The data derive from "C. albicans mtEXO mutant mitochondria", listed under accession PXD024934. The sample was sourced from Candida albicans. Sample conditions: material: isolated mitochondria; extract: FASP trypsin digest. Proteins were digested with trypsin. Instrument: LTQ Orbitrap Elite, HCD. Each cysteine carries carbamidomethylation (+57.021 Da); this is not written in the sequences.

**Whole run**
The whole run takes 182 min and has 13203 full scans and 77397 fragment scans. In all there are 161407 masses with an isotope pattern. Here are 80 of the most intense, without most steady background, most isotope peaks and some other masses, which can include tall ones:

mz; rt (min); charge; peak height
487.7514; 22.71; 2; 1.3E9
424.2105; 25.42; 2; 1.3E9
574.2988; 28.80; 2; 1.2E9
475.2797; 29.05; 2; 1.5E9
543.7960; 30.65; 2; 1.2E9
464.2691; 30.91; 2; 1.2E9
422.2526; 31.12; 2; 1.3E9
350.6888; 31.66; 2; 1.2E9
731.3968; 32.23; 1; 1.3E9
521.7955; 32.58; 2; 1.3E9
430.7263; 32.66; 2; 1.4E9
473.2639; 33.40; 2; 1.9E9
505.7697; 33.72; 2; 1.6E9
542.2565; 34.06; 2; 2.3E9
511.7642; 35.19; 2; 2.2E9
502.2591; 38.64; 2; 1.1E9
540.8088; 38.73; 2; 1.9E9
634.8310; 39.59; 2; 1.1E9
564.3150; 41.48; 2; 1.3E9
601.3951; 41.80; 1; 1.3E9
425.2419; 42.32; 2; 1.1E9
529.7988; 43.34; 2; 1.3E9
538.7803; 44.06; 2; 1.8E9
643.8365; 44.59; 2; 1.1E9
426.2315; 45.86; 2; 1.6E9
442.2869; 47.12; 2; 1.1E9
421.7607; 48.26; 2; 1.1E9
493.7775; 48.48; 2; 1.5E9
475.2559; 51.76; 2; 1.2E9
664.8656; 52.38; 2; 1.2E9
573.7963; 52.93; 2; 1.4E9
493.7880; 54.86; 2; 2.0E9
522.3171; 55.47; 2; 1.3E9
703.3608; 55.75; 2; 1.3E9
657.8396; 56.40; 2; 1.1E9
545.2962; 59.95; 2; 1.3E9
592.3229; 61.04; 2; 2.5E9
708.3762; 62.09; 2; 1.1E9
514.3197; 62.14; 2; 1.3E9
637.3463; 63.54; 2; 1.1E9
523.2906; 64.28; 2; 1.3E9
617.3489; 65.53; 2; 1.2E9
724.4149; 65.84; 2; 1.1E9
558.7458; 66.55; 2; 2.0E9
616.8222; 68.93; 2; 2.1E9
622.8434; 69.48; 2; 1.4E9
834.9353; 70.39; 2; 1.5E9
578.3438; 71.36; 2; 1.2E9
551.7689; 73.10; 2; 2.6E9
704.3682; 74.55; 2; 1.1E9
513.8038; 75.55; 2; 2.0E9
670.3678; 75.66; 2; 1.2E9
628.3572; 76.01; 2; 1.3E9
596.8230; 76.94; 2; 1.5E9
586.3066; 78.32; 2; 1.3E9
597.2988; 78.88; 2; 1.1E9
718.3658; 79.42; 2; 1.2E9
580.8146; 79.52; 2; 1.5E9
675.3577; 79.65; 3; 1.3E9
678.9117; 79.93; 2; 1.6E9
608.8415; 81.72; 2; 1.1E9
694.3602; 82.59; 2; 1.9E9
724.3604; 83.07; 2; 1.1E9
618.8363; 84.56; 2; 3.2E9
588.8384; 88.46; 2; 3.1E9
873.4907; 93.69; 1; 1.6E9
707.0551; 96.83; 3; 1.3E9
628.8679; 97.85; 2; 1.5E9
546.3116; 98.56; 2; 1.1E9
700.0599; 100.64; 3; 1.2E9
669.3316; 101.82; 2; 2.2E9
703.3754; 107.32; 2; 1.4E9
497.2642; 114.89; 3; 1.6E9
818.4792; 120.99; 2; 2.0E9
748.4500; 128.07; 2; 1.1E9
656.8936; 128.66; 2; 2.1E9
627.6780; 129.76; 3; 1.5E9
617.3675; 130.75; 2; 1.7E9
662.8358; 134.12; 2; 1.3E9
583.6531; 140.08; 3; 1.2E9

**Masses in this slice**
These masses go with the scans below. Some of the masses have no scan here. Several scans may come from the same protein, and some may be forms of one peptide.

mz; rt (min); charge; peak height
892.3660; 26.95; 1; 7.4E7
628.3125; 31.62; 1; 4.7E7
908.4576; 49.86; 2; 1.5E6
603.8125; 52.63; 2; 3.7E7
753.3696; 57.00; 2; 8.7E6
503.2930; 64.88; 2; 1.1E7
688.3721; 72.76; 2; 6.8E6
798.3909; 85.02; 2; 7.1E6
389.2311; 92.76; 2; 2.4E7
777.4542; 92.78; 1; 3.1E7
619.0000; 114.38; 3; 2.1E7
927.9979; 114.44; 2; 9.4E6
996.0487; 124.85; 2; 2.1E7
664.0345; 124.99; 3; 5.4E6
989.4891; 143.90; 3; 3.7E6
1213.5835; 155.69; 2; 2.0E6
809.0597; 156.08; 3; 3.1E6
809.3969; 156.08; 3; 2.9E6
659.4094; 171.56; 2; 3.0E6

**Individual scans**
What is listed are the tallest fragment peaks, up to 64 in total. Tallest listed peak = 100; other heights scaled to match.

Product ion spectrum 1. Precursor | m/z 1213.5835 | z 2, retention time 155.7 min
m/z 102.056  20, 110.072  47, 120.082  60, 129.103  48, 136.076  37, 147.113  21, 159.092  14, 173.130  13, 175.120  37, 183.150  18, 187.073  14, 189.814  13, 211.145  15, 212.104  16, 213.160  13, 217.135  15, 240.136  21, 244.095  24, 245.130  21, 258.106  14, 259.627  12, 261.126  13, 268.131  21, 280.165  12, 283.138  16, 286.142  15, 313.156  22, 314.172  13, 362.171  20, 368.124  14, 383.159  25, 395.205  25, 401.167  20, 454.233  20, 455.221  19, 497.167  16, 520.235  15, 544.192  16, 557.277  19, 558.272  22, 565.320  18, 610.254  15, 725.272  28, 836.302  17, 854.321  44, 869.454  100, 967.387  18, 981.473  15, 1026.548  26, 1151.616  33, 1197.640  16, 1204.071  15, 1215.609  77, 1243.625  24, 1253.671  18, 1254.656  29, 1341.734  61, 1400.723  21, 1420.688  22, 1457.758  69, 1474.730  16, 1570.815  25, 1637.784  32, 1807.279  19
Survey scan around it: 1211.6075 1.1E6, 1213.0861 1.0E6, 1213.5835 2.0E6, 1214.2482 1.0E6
Fragment annotation: {"102.056": "Imm-E", "110.072": "Imm-H", "120.082": "Imm-F", "136.076": "Imm-Y", "175.120": "y1", "368.124": "internal-DHD", "395.205": "y3", "497.167": "internal-EDHD", "565.320": "y5", "610.254": "b5", "725.272": "b6", "836.302": "b7-H2O", "854.321": "b7", "967.387": "b8", "1026.548": "y9", "1204.071": "precursor-NH3(2+)", "1253.671": "y12", "1400.723": "y13", "1457.758": "y14", "1570.815": "y15"}
Candidate peptides:
#1 LEDHDDEIGFGGISNLFGLGYR selected as M+2 - good, 90%
From: Mitochondrial adapter protein MCP1 transmembrane domain-containing protein (MCP1, Q5AGY8)

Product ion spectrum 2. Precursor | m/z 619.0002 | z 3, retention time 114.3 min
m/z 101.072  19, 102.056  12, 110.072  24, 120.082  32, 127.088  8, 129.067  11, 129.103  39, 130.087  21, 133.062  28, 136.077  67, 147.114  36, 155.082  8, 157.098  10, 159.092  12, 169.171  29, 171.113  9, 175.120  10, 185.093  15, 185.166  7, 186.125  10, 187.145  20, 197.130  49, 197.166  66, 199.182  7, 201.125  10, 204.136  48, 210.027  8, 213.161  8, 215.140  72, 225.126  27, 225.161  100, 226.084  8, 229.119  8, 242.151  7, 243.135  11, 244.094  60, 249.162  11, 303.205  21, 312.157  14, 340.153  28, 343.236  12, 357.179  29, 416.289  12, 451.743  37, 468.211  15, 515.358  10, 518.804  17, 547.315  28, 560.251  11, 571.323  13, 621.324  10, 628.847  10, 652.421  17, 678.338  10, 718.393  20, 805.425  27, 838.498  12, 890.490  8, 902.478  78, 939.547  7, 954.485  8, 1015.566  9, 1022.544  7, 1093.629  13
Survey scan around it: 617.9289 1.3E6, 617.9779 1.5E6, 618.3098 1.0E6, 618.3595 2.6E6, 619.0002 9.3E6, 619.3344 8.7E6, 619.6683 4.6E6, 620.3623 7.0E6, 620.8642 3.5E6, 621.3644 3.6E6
Fragment annotation: {"101.072": "Imm-Q", "102.056": "a1", "110.072": "Imm-H", "129.103": "y1-H2O", "130.087": "y1-NH3", "136.077": "Imm-Y", "147.114": "y1", "159.092": "Imm-W", "186.125": "y2-H2O", "204.136": "y2", "215.140": "a2", "225.126": "b2-H2O", "243.135": "b2", "303.205": "y3", "340.153": "b3-H2O", "357.179": "internal-LDQ", "416.289": "y4", "468.211": "b4-H2O", "515.358": "y5", "518.804": "y9(2+)", "547.315": "y10(2+)", "628.847": "y11(2+)", "652.421": "y6", "838.498": "y7", "939.547": "y8", "1093.629": "y10"}
Candidate peptides:
#1 ELDQLYGPTWHVIVGK - firm, 99%
From: Dynein light chain (CAALFM_C201440CA, A0A1D8PGE0)

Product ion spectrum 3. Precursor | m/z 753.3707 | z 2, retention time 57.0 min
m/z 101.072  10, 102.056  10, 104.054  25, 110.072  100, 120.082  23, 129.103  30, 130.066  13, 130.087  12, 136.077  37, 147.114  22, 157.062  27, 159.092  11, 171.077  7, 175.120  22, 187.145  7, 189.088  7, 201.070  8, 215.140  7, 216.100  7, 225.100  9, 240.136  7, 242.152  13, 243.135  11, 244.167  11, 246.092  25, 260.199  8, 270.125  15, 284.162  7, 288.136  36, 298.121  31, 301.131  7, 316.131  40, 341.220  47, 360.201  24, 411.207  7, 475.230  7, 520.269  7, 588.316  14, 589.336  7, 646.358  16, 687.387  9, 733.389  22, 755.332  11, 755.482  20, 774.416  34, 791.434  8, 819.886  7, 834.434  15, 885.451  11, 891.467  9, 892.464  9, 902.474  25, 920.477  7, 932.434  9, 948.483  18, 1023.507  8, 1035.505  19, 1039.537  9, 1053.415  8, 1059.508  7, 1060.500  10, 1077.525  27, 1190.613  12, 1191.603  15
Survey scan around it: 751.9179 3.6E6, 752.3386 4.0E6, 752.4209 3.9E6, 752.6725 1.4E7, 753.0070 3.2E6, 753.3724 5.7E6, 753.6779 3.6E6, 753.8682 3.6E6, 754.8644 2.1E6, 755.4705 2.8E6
Fragment annotation: {"102.056": "a1", "129.103": "y1-H2O", "130.087": "y1-NH3", "147.114": "y1", "159.092": "Imm-W", "260.199": "y2", "288.136": "a2", "298.121": "b2-H2O", "316.131": "b2", "411.207": "b3-H2O", "589.336": "y6", "646.358": "y7", "733.389": "y8", "834.434": "y9", "948.483": "y10", "1059.508": "y11-H2O", "1060.500": "y11-NH3", "1077.525": "y11", "1190.613": "y12"}
Candidate peptides:
#1 EWIENTSGGNSAIK - firm, 99%
From: Ecm29p (ECM29, A0A1D8PKU7)
Probably co-isolated: MNFSHGSYEYHQSVIDNAR [z=3] - y1 175.120, b2 246.092, y3 360.201, y4 475.230, y5 588.316, y6 687.387, y7 774.416, y8 902.474, y9 1039.537, b9 1053.415

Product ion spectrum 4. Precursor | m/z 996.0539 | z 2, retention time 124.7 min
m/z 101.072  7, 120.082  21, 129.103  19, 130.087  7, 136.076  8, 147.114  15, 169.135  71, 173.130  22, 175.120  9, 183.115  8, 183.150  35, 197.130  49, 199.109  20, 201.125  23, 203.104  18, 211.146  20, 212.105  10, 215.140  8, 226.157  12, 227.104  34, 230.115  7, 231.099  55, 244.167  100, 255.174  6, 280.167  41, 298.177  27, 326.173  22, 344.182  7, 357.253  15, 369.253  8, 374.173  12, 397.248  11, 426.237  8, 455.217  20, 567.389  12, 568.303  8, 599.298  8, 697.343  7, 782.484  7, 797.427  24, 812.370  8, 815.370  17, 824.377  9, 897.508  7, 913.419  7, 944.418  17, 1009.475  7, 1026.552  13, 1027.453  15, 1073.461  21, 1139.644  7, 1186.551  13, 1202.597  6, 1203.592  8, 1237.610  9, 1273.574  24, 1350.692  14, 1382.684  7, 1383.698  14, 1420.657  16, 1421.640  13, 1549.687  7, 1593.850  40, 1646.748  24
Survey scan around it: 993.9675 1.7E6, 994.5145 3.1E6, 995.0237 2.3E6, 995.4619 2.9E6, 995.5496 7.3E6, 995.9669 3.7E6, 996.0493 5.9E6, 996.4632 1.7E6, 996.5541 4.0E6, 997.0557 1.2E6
Fragment annotation: {"129.103": "y1-H2O", "130.087": "y1-NH3", "147.114": "y1", "173.130": "a2", "183.115": "b2-H2O", "201.125": "b2", "226.157": "y2-H2O", "244.167": "y2", "280.167": "b3-H2O", "298.177": "b3", "326.173": "internal-PLD", "357.253": "y3", "369.253": "a4", "397.248": "b4", "426.237": "internal-TNPI", "455.217": "internal-PLDE", "567.389": "y5", "568.303": "internal-PLDEI", "697.343": "internal-PLDEIE", "782.484": "y7", "797.427": "y14(2+)", "897.508": "y8", "1026.552": "y9", "1139.644": "y10", "1383.698": "y12", "1593.850": "y14"}
Candidate peptides:
#1 VTPVPLDEIEDTNPIIPK selected as M+1 - good, 90%
From: Mitochondrial adapter protein MCP1 transmembrane domain-containing protein (MCP1, Q5AGY8)

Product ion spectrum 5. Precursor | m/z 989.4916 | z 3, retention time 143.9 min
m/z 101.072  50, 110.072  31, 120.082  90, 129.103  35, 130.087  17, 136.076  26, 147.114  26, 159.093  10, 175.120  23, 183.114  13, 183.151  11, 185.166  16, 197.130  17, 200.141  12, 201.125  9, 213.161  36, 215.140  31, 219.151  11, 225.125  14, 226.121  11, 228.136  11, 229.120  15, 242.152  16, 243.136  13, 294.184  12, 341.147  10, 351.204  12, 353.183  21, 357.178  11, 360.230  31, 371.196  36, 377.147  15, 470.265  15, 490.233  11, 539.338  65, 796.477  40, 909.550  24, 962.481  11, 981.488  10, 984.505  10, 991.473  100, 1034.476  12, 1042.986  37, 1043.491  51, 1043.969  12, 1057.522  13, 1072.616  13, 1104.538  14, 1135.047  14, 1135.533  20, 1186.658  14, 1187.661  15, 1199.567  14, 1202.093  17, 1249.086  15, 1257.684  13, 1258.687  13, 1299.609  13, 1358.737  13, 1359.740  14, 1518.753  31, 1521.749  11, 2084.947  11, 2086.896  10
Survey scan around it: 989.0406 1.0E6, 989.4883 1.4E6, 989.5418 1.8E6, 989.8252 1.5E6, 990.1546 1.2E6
Fragment annotation: none made
Candidate peptides: none found

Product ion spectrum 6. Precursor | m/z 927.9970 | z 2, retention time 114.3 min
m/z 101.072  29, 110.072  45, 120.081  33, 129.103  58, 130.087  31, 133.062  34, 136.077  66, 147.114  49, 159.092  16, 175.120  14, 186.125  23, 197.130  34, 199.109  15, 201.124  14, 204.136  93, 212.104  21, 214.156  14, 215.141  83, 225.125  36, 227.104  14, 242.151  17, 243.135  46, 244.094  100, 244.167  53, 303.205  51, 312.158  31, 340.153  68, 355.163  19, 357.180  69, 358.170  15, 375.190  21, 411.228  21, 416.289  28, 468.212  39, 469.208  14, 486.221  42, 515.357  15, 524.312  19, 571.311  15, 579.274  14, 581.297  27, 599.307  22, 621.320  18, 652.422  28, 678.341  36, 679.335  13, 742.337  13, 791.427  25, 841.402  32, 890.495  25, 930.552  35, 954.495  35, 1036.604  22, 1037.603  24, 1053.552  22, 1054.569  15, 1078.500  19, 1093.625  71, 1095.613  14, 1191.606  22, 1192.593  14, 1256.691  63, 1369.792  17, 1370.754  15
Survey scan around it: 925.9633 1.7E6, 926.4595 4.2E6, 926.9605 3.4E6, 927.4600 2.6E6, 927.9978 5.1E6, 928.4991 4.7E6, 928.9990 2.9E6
Same neutral mass as scan 2, at another charge and at about the same time. The peaks in common include scan 2's b2, y1, y2, y3, y4, y5, y6 and y10.
Fragment annotation: {"101.072": "Imm-Q", "110.072": "Imm-H", "129.103": "y1-H2O", "130.087": "y1-NH3", "136.077": "Imm-Y", "147.114": "y1", "159.092": "Imm-W", "186.125": "y2-H2O", "199.109": "internal-PT", "204.136": "y2", "214.156": "internal-QL-CO", "215.141": "a2", "225.125": "b2-H2O", "242.151": "internal-QL", "243.135": "b2", "244.094": "internal-DQ", "303.205": "y3", "340.153": "b3-H2O", "357.180": "internal-LDQ", "416.289": "y4", "468.212": "b4-H2O", "486.221": "b4", "515.357": "y5", "571.311": "a5", "581.297": "b5-H2O", "599.307": "b5", "621.320": "internal-PTWHV", "652.422": "y6", "1036.604": "y9", "1037.603": "y9+i", "1093.625": "y10", "1256.691": "y11", "1369.792": "y12"}
Candidate peptides:
#1 ELDQLYGPTWHVIVGK - firm, 99%
From: Dynein light chain (CAALFM_C201440CA, A0A1D8PGE0)

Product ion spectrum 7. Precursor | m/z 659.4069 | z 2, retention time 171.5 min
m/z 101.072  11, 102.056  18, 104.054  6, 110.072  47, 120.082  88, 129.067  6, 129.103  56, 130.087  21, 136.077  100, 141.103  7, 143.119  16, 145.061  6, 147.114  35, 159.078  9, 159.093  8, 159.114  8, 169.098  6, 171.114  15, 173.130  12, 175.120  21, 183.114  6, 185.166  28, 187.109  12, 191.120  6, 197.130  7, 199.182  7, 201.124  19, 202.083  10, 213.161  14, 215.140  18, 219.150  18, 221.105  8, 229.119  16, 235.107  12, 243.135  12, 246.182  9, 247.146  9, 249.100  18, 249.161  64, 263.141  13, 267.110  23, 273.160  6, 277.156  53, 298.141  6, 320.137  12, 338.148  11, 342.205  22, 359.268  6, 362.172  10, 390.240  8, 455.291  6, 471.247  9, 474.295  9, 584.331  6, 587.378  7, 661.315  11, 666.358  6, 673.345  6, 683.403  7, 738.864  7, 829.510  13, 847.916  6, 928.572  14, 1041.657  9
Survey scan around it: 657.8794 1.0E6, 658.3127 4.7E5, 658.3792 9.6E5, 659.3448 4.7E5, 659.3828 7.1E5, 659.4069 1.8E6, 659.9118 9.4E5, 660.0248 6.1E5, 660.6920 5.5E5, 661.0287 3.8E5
Fragment annotation: {"102.056": "Imm-E", "129.103": "y1-H2O", "130.087": "y1-NH3", "136.077": "Imm-Y", "147.114": "y1", "246.182": "y2", "249.161": "a2", "277.156": "b2", "342.205": "internal-LVE", "359.268": "y3", "390.240": "b3", "455.291": "internal-LVEI", "471.247": "internal-EIID", "474.295": "y4", "587.378": "y5", "829.510": "y7", "928.572": "y8", "1041.657": "y9"}
Candidate peptides:
#1 LYLVEIIDLVK - firm, 99%
From: Ecm29p (ECM29, A0A1D8PKU7)

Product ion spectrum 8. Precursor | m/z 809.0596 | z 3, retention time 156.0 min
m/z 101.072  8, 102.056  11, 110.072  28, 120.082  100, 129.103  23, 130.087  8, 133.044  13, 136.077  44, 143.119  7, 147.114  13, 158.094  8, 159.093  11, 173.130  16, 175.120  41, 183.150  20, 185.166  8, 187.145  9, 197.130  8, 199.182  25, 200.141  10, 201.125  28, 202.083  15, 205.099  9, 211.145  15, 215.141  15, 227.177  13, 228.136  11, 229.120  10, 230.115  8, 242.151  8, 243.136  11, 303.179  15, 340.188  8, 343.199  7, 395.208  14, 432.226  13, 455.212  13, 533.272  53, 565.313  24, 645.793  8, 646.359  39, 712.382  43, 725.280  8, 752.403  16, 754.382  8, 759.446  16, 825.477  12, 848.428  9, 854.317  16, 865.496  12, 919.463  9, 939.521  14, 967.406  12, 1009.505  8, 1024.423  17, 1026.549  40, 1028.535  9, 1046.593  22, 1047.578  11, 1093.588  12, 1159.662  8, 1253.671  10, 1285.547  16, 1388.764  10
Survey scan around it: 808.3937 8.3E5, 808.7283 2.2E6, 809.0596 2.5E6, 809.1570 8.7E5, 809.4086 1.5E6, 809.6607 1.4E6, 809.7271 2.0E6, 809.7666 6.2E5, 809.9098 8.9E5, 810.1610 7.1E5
Fragment annotation: {"102.056": "Imm-E", "110.072": "Imm-H", "120.082": "Imm-F", "136.077": "Imm-Y", "158.094": "y1-NH3", "173.130": "internal-IS-CO", "175.120": "y1", "200.141": "internal-NL-CO", "201.125": "internal-IS", "202.083": "internal-SN", "205.099": "internal-GF", "215.141": "a2", "228.136": "internal-NL", "243.136": "b2", "395.208": "y3", "432.226": "internal-NLFG", "565.313": "y5", "712.382": "y6", "725.280": "b6", "825.477": "y7", "854.317": "b7", "939.521": "y8", "967.406": "b8", "1009.505": "y9-NH3", "1024.423": "b9", "1026.549": "y9", "1253.671": "y12", "1285.547": "b12"}
Candidate peptides:
#1 LEDHDDEIGFGGISNLFGLGYR selected as M+1 - firm, 99%
From: Mitochondrial adapter protein MCP1 transmembrane domain-containing protein (MCP1, Q5AGY8)

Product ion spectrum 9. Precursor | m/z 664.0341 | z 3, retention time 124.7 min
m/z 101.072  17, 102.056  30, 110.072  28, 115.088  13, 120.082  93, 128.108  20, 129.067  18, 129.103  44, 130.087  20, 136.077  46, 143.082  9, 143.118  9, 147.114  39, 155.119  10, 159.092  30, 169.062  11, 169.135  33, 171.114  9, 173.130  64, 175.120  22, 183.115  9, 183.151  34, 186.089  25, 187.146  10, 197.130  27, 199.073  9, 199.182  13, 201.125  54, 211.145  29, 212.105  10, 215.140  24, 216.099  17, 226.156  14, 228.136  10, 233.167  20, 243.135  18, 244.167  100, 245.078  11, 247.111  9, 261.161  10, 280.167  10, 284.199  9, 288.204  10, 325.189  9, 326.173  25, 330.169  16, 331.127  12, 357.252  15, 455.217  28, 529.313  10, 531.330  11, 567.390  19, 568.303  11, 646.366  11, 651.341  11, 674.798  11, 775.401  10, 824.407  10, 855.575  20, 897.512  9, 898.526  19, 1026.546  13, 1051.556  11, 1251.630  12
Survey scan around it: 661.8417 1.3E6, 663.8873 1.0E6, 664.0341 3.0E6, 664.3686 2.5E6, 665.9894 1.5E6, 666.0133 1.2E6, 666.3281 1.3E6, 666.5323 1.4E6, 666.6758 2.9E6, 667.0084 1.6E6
Fragment annotation: {"102.056": "Imm-E", "129.103": "y1-H2O", "130.087": "y1-NH3", "147.114": "y1", "173.130": "a2", "183.115": "b2-H2O", "201.125": "b2", "226.156": "y2-H2O", "244.167": "y2", "280.167": "b3-H2O", "284.199": "y5(2+)", "325.189": "internal-NPI", "326.173": "internal-PLD", "331.127": "internal-DTN", "357.252": "y3", "455.217": "internal-PLDE", "567.390": "y5", "568.303": "internal-PLDEI", "651.341": "internal-PVPLDE", "897.512": "y8", "1026.546": "y9"}
Candidate peptides:
#1 VTPVPLDEIEDTNPIIPK - good, 90%
From: Mitochondrial adapter protein MCP1 transmembrane domain-containing protein (MCP1, Q5AGY8)

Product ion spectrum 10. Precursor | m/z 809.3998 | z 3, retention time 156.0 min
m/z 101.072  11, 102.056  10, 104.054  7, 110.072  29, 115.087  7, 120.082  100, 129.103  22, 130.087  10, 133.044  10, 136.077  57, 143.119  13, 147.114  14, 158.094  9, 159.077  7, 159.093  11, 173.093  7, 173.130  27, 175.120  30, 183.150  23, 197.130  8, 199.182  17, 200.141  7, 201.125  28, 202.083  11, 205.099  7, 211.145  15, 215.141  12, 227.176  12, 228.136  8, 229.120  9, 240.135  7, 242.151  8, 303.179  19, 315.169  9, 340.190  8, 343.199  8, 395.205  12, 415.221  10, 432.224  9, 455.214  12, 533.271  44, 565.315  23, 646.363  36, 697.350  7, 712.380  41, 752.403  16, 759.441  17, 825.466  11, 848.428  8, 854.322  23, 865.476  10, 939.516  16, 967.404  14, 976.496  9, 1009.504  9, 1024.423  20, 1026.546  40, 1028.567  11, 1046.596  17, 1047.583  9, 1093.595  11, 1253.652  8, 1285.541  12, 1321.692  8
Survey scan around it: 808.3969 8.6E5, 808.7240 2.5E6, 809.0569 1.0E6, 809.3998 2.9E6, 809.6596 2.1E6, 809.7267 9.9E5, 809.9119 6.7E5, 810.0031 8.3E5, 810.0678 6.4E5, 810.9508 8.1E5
Fragment annotation: {"102.056": "Imm-E", "110.072": "Imm-H", "120.082": "Imm-F", "136.077": "Imm-Y", "158.094": "y1-NH3", "173.130": "internal-IS-CO", "175.120": "y1", "200.141": "internal-NL-CO", "201.125": "internal-IS", "202.083": "internal-SN", "205.099": "internal-GF", "215.141": "a2", "228.136": "internal-NL", "315.169": "internal-ISN", "395.205": "y3", "432.224": "internal-NLFG", "565.315": "y5", "712.380": "y6", "825.466": "y7", "854.322": "b7", "939.516": "y8", "967.404": "b8", "1009.504": "y9-NH3", "1024.423": "b9", "1026.546": "y9", "1285.541": "b12"}
Candidate peptides:
#1 LEDHDDEIGFGGISNLFGLGYR selected as M+2 - good, 90%
From: Mitochondrial adapter protein MCP1 transmembrane domain-containing protein (MCP1, Q5AGY8)

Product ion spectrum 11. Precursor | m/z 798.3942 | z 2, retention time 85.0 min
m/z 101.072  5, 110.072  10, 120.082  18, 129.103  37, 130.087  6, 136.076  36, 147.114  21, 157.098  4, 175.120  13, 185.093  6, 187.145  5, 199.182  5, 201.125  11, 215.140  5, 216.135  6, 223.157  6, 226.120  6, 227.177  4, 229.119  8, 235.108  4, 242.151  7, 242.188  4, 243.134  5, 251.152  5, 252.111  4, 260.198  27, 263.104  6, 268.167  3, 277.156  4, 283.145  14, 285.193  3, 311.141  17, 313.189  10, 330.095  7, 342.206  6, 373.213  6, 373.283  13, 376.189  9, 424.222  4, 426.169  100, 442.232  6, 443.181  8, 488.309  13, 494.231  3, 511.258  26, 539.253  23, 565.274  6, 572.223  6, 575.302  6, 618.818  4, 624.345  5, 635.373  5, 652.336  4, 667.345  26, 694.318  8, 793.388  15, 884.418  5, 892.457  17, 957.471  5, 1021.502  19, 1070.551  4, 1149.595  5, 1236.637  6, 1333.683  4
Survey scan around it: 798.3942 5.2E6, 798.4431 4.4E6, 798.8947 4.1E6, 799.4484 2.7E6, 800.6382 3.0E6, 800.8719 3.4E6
Fragment annotation: {"120.082": "Imm-F", "175.120": "y1", "235.108": "a2", "263.104": "b2", "313.189": "internal-PSK", "442.232": "internal-PSKE", "511.258": "y8(2+)", "565.274": "y4", "575.302": "y9(2+)", "618.818": "y10(2+)", "667.345": "y11(2+)", "694.318": "y5", "793.388": "y6", "892.457": "y7", "1021.502": "y8", "1149.595": "y9", "1236.637": "y10", "1333.683": "y11"}
Candidate peptides:
#1 FDPSKEVVENFER - firm, 99%
From: Ecm29p (ECM29, A0A1D8PKU7)

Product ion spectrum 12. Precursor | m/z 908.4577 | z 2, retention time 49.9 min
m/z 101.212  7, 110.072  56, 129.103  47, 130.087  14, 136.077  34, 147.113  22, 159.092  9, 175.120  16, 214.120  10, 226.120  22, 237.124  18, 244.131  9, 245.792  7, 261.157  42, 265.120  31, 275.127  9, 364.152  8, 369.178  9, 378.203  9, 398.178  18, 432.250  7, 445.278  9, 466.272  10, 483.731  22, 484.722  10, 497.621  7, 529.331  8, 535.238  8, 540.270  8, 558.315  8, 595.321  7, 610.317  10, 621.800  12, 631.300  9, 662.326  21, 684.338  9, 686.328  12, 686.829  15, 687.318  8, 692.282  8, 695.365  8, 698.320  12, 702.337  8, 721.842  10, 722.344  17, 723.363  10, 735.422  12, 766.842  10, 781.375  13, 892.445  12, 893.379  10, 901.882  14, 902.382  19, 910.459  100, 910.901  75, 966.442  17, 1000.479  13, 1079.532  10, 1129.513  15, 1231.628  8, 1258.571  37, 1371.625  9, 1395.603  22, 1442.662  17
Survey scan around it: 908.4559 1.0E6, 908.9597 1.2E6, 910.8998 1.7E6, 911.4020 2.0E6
Fragment annotation: {"110.072": "Imm-H", "129.103": "y1-H2O", "130.087": "y1-NH3", "136.077": "Imm-Y", "147.113": "y1", "237.124": "a2", "244.131": "y2-NH3", "261.157": "y2", "265.120": "b2", "364.152": "internal-YEA", "378.203": "b3", "445.278": "y4", "483.731": "b8(2+)", "540.270": "b9(2+)", "621.800": "b10(2+)", "684.338": "y11(2+)", "686.328": "b11(2+)", "686.829": "b11(2+)+i", "695.365": "a6", "721.842": "b12(2+)", "722.344": "b12(2+)+i", "723.363": "b6", "966.442": "b8", "1079.532": "b9", "1371.625": "b11", "1442.662": "b12"}
Candidate peptides:
#1 TYIAHHQDIYEAINK - firm, 99%
From: Ecm29p (ECM29, A0A1D8PKU7)

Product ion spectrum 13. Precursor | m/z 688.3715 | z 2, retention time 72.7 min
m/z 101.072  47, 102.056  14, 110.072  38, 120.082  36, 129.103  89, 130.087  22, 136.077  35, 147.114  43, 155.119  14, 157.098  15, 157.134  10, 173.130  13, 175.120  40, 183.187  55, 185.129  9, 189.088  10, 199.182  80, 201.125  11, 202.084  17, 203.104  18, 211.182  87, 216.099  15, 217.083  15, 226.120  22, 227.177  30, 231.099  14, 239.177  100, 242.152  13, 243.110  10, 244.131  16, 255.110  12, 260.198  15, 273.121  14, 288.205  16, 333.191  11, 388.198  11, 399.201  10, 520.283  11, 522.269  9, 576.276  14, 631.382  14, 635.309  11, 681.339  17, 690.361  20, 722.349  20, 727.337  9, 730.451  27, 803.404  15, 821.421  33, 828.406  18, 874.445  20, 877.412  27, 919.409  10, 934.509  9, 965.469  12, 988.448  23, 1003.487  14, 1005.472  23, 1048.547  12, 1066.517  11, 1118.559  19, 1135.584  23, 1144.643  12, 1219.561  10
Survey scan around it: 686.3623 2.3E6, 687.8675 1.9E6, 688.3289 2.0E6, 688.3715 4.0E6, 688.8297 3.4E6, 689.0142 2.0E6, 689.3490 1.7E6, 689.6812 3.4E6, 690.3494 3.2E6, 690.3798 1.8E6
Fragment annotation: {"102.056": "Imm-E", "175.120": "y1", "203.104": "a2", "231.099": "b2", "288.205": "y2", "631.382": "y5", "727.337": "b7-NH3", "730.451": "y6", "1144.643": "y10"}
Candidate peptides:
#1 TENSNVVLTELR selected as M+1 - fair, 65%
#2 none of these - speculative, 35%
From: Ecm29p (ECM29, A0A1D8PKU7), if the peptide is right

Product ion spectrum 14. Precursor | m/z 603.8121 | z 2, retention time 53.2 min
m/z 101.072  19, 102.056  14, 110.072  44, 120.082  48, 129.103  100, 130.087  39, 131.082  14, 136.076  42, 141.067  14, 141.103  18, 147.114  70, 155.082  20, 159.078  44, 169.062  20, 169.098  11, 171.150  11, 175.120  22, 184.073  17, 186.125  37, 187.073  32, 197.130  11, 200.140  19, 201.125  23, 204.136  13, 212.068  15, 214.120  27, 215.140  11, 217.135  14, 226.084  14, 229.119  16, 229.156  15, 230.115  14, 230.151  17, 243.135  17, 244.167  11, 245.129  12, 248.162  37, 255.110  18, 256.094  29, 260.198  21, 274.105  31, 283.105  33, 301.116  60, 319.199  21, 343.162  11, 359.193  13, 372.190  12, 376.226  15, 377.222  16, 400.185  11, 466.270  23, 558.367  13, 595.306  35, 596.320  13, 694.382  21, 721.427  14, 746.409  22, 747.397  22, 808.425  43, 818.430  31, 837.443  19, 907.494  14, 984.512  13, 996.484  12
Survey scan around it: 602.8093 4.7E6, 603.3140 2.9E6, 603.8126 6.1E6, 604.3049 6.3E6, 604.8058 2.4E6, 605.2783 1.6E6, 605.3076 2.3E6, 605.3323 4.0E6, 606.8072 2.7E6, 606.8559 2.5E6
Fragment annotation: {"101.072": "Imm-Q", "102.056": "Imm-E", "129.103": "y1-H2O", "130.087": "y1-NH3", "131.082": "a2", "141.067": "b2-H2O", "147.114": "y1", "159.078": "b2", "230.151": "y2-H2O", "248.162": "y2", "256.094": "b3-H2O", "274.105": "b3", "359.193": "y3-NH3", "747.397": "y6", "818.430": "y7"}
Candidate peptides:
#1 ASDLAEEIQTK selected as M+2 - firm, 99%
From: Dynein light chain (CAALFM_C201440CA, A0A1D8PGE0)

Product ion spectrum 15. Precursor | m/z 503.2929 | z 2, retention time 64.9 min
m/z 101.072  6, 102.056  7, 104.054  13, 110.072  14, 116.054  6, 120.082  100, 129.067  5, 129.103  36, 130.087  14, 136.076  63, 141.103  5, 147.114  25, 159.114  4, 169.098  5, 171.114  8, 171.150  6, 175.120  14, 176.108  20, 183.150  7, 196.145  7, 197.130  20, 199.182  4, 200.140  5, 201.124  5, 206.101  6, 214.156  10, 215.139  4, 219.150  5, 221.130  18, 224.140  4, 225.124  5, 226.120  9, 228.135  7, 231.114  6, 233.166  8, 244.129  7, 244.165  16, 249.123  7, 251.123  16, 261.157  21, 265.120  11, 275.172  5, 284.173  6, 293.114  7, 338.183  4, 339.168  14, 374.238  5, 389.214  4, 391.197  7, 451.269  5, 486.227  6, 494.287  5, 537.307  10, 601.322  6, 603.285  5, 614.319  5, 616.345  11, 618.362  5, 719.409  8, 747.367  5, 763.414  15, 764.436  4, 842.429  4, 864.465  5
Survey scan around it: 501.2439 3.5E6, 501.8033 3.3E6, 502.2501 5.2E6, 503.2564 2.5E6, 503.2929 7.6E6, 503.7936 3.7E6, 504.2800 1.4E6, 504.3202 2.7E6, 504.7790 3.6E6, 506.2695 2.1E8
Fragment annotation: {"101.072": "a1", "129.103": "y1-H2O", "130.087": "y1-NH3", "136.076": "Imm-Y", "147.114": "y1", "214.156": "a2", "224.140": "b2-H2O", "225.124": "b2-NH3", "244.129": "y2-NH3", "261.157": "y2", "338.183": "b3-H2O", "339.168": "b3-NH3", "374.238": "y3", "391.197": "internal-NLY", "451.269": "b4-H2O", "494.287": "precursor-H2O(2+)", "537.307": "y4", "764.436": "y6"}
Candidate peptides:
#1 QLNLYLNK - firm, 99%
From: Ecm29p (ECM29, A0A1D8PKU7)

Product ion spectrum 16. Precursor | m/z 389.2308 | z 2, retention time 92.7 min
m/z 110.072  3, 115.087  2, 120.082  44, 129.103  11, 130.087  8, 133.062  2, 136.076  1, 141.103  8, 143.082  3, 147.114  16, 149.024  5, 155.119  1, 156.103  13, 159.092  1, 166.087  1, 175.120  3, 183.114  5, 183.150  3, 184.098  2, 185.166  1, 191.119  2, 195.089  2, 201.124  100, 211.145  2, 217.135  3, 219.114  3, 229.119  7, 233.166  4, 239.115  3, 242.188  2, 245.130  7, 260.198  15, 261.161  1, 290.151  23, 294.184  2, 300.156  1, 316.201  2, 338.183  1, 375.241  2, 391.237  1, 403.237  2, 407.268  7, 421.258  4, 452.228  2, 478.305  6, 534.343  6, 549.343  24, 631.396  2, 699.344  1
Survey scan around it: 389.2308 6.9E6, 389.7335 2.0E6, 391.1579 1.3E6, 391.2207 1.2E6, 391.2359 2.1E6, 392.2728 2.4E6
Fragment annotation: {"115.087": "internal-AA-CO", "120.082": "Imm-F", "129.103": "y1-H2O", "130.087": "y1-NH3", "143.082": "internal-AA", "147.114": "y1", "191.119": "internal-AF-CO", "201.124": "a2", "219.114": "internal-AF", "229.119": "b2", "233.166": "internal-FL-CO", "242.188": "y2-H2O", "260.198": "y2", "261.161": "internal-FL", "290.151": "internal-AAF", "300.156": "b3", "403.237": "internal-IAAF", "407.268": "y3", "478.305": "y4", "549.343": "y5"}
Candidate peptides:
#1 DIAAFLK - firm, 99%
From: Dynein light chain (CAALFM_C201440CA, A0A1D8PGE0)

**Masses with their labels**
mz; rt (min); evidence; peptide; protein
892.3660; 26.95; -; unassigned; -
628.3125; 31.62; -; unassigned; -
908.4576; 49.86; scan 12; TYIAHHQDIYEAINK; ECM29
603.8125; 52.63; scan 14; ASDLAEEIQTK selected as M+2; Dynein light chain (A0A1D8PGE0)
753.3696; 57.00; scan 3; EWIENTSGGNSAIK; ECM29
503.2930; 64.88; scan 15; QLNLYLNK; ECM29
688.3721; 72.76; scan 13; TENSNVVLTELR selected as M+1 (uncertain); ECM29, if the peptide is right
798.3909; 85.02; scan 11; FDPSKEVVENFER; ECM29
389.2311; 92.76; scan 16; DIAAFLK; Dynein light chain (A0A1D8PGE0)
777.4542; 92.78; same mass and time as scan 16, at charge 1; DIAAFLK; Dynein light chain (A0A1D8PGE0)
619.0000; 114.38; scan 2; ELDQLYGPTWHVIVGK; Dynein light chain (A0A1D8PGE0)
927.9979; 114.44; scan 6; ELDQLYGPTWHVIVGK; Dynein light chain (A0A1D8PGE0)
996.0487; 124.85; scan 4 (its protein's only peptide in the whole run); VTPVPLDEIEDTNPIIPK selected as M+1; MCP1 (rests on one peptide)
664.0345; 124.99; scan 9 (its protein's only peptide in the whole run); VTPVPLDEIEDTNPIIPK; MCP1 (rests on one peptide)
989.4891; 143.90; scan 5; unassigned; -
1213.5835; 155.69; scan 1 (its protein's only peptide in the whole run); LEDHDDEIGFGGISNLFGLGYR selected as M+2; MCP1 (rests on one peptide)
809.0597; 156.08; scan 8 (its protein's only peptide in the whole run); LEDHDDEIGFGGISNLFGLGYR selected as M+1; MCP1 (rests on one peptide)
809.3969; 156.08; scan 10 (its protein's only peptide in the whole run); LEDHDDEIGFGGISNLFGLGYR selected as M+2; MCP1 (rests on one peptide)
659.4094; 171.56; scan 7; LYLVEIIDLVK; ECM29

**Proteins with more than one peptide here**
- Scans 1, 4, 8, 9 and 10: 2 peptides of Mitochondrial adapter protein MCP1 transmembrane domain-containing protein (MCP1, Q5AGY8). These scans cover residues 10-27 and 134-155 of its 294 residues.
- Scans 2, 6, 14 and 16: 3 peptides of Dynein light chain (CAALFM_C201440CA, A0A1D8PGE0). These scans cover residues 12-22, 39-45 and 47-62 of its 91 residues.
- Scans 3, 7, 11, 12 and 15: 5 peptides of Ecm29p (ECM29, A0A1D8PKU7). These scans cover residues 1516-1553, 1624-1638 and 1821-1828 of its 1859 residues. Scan 13 may belong here too.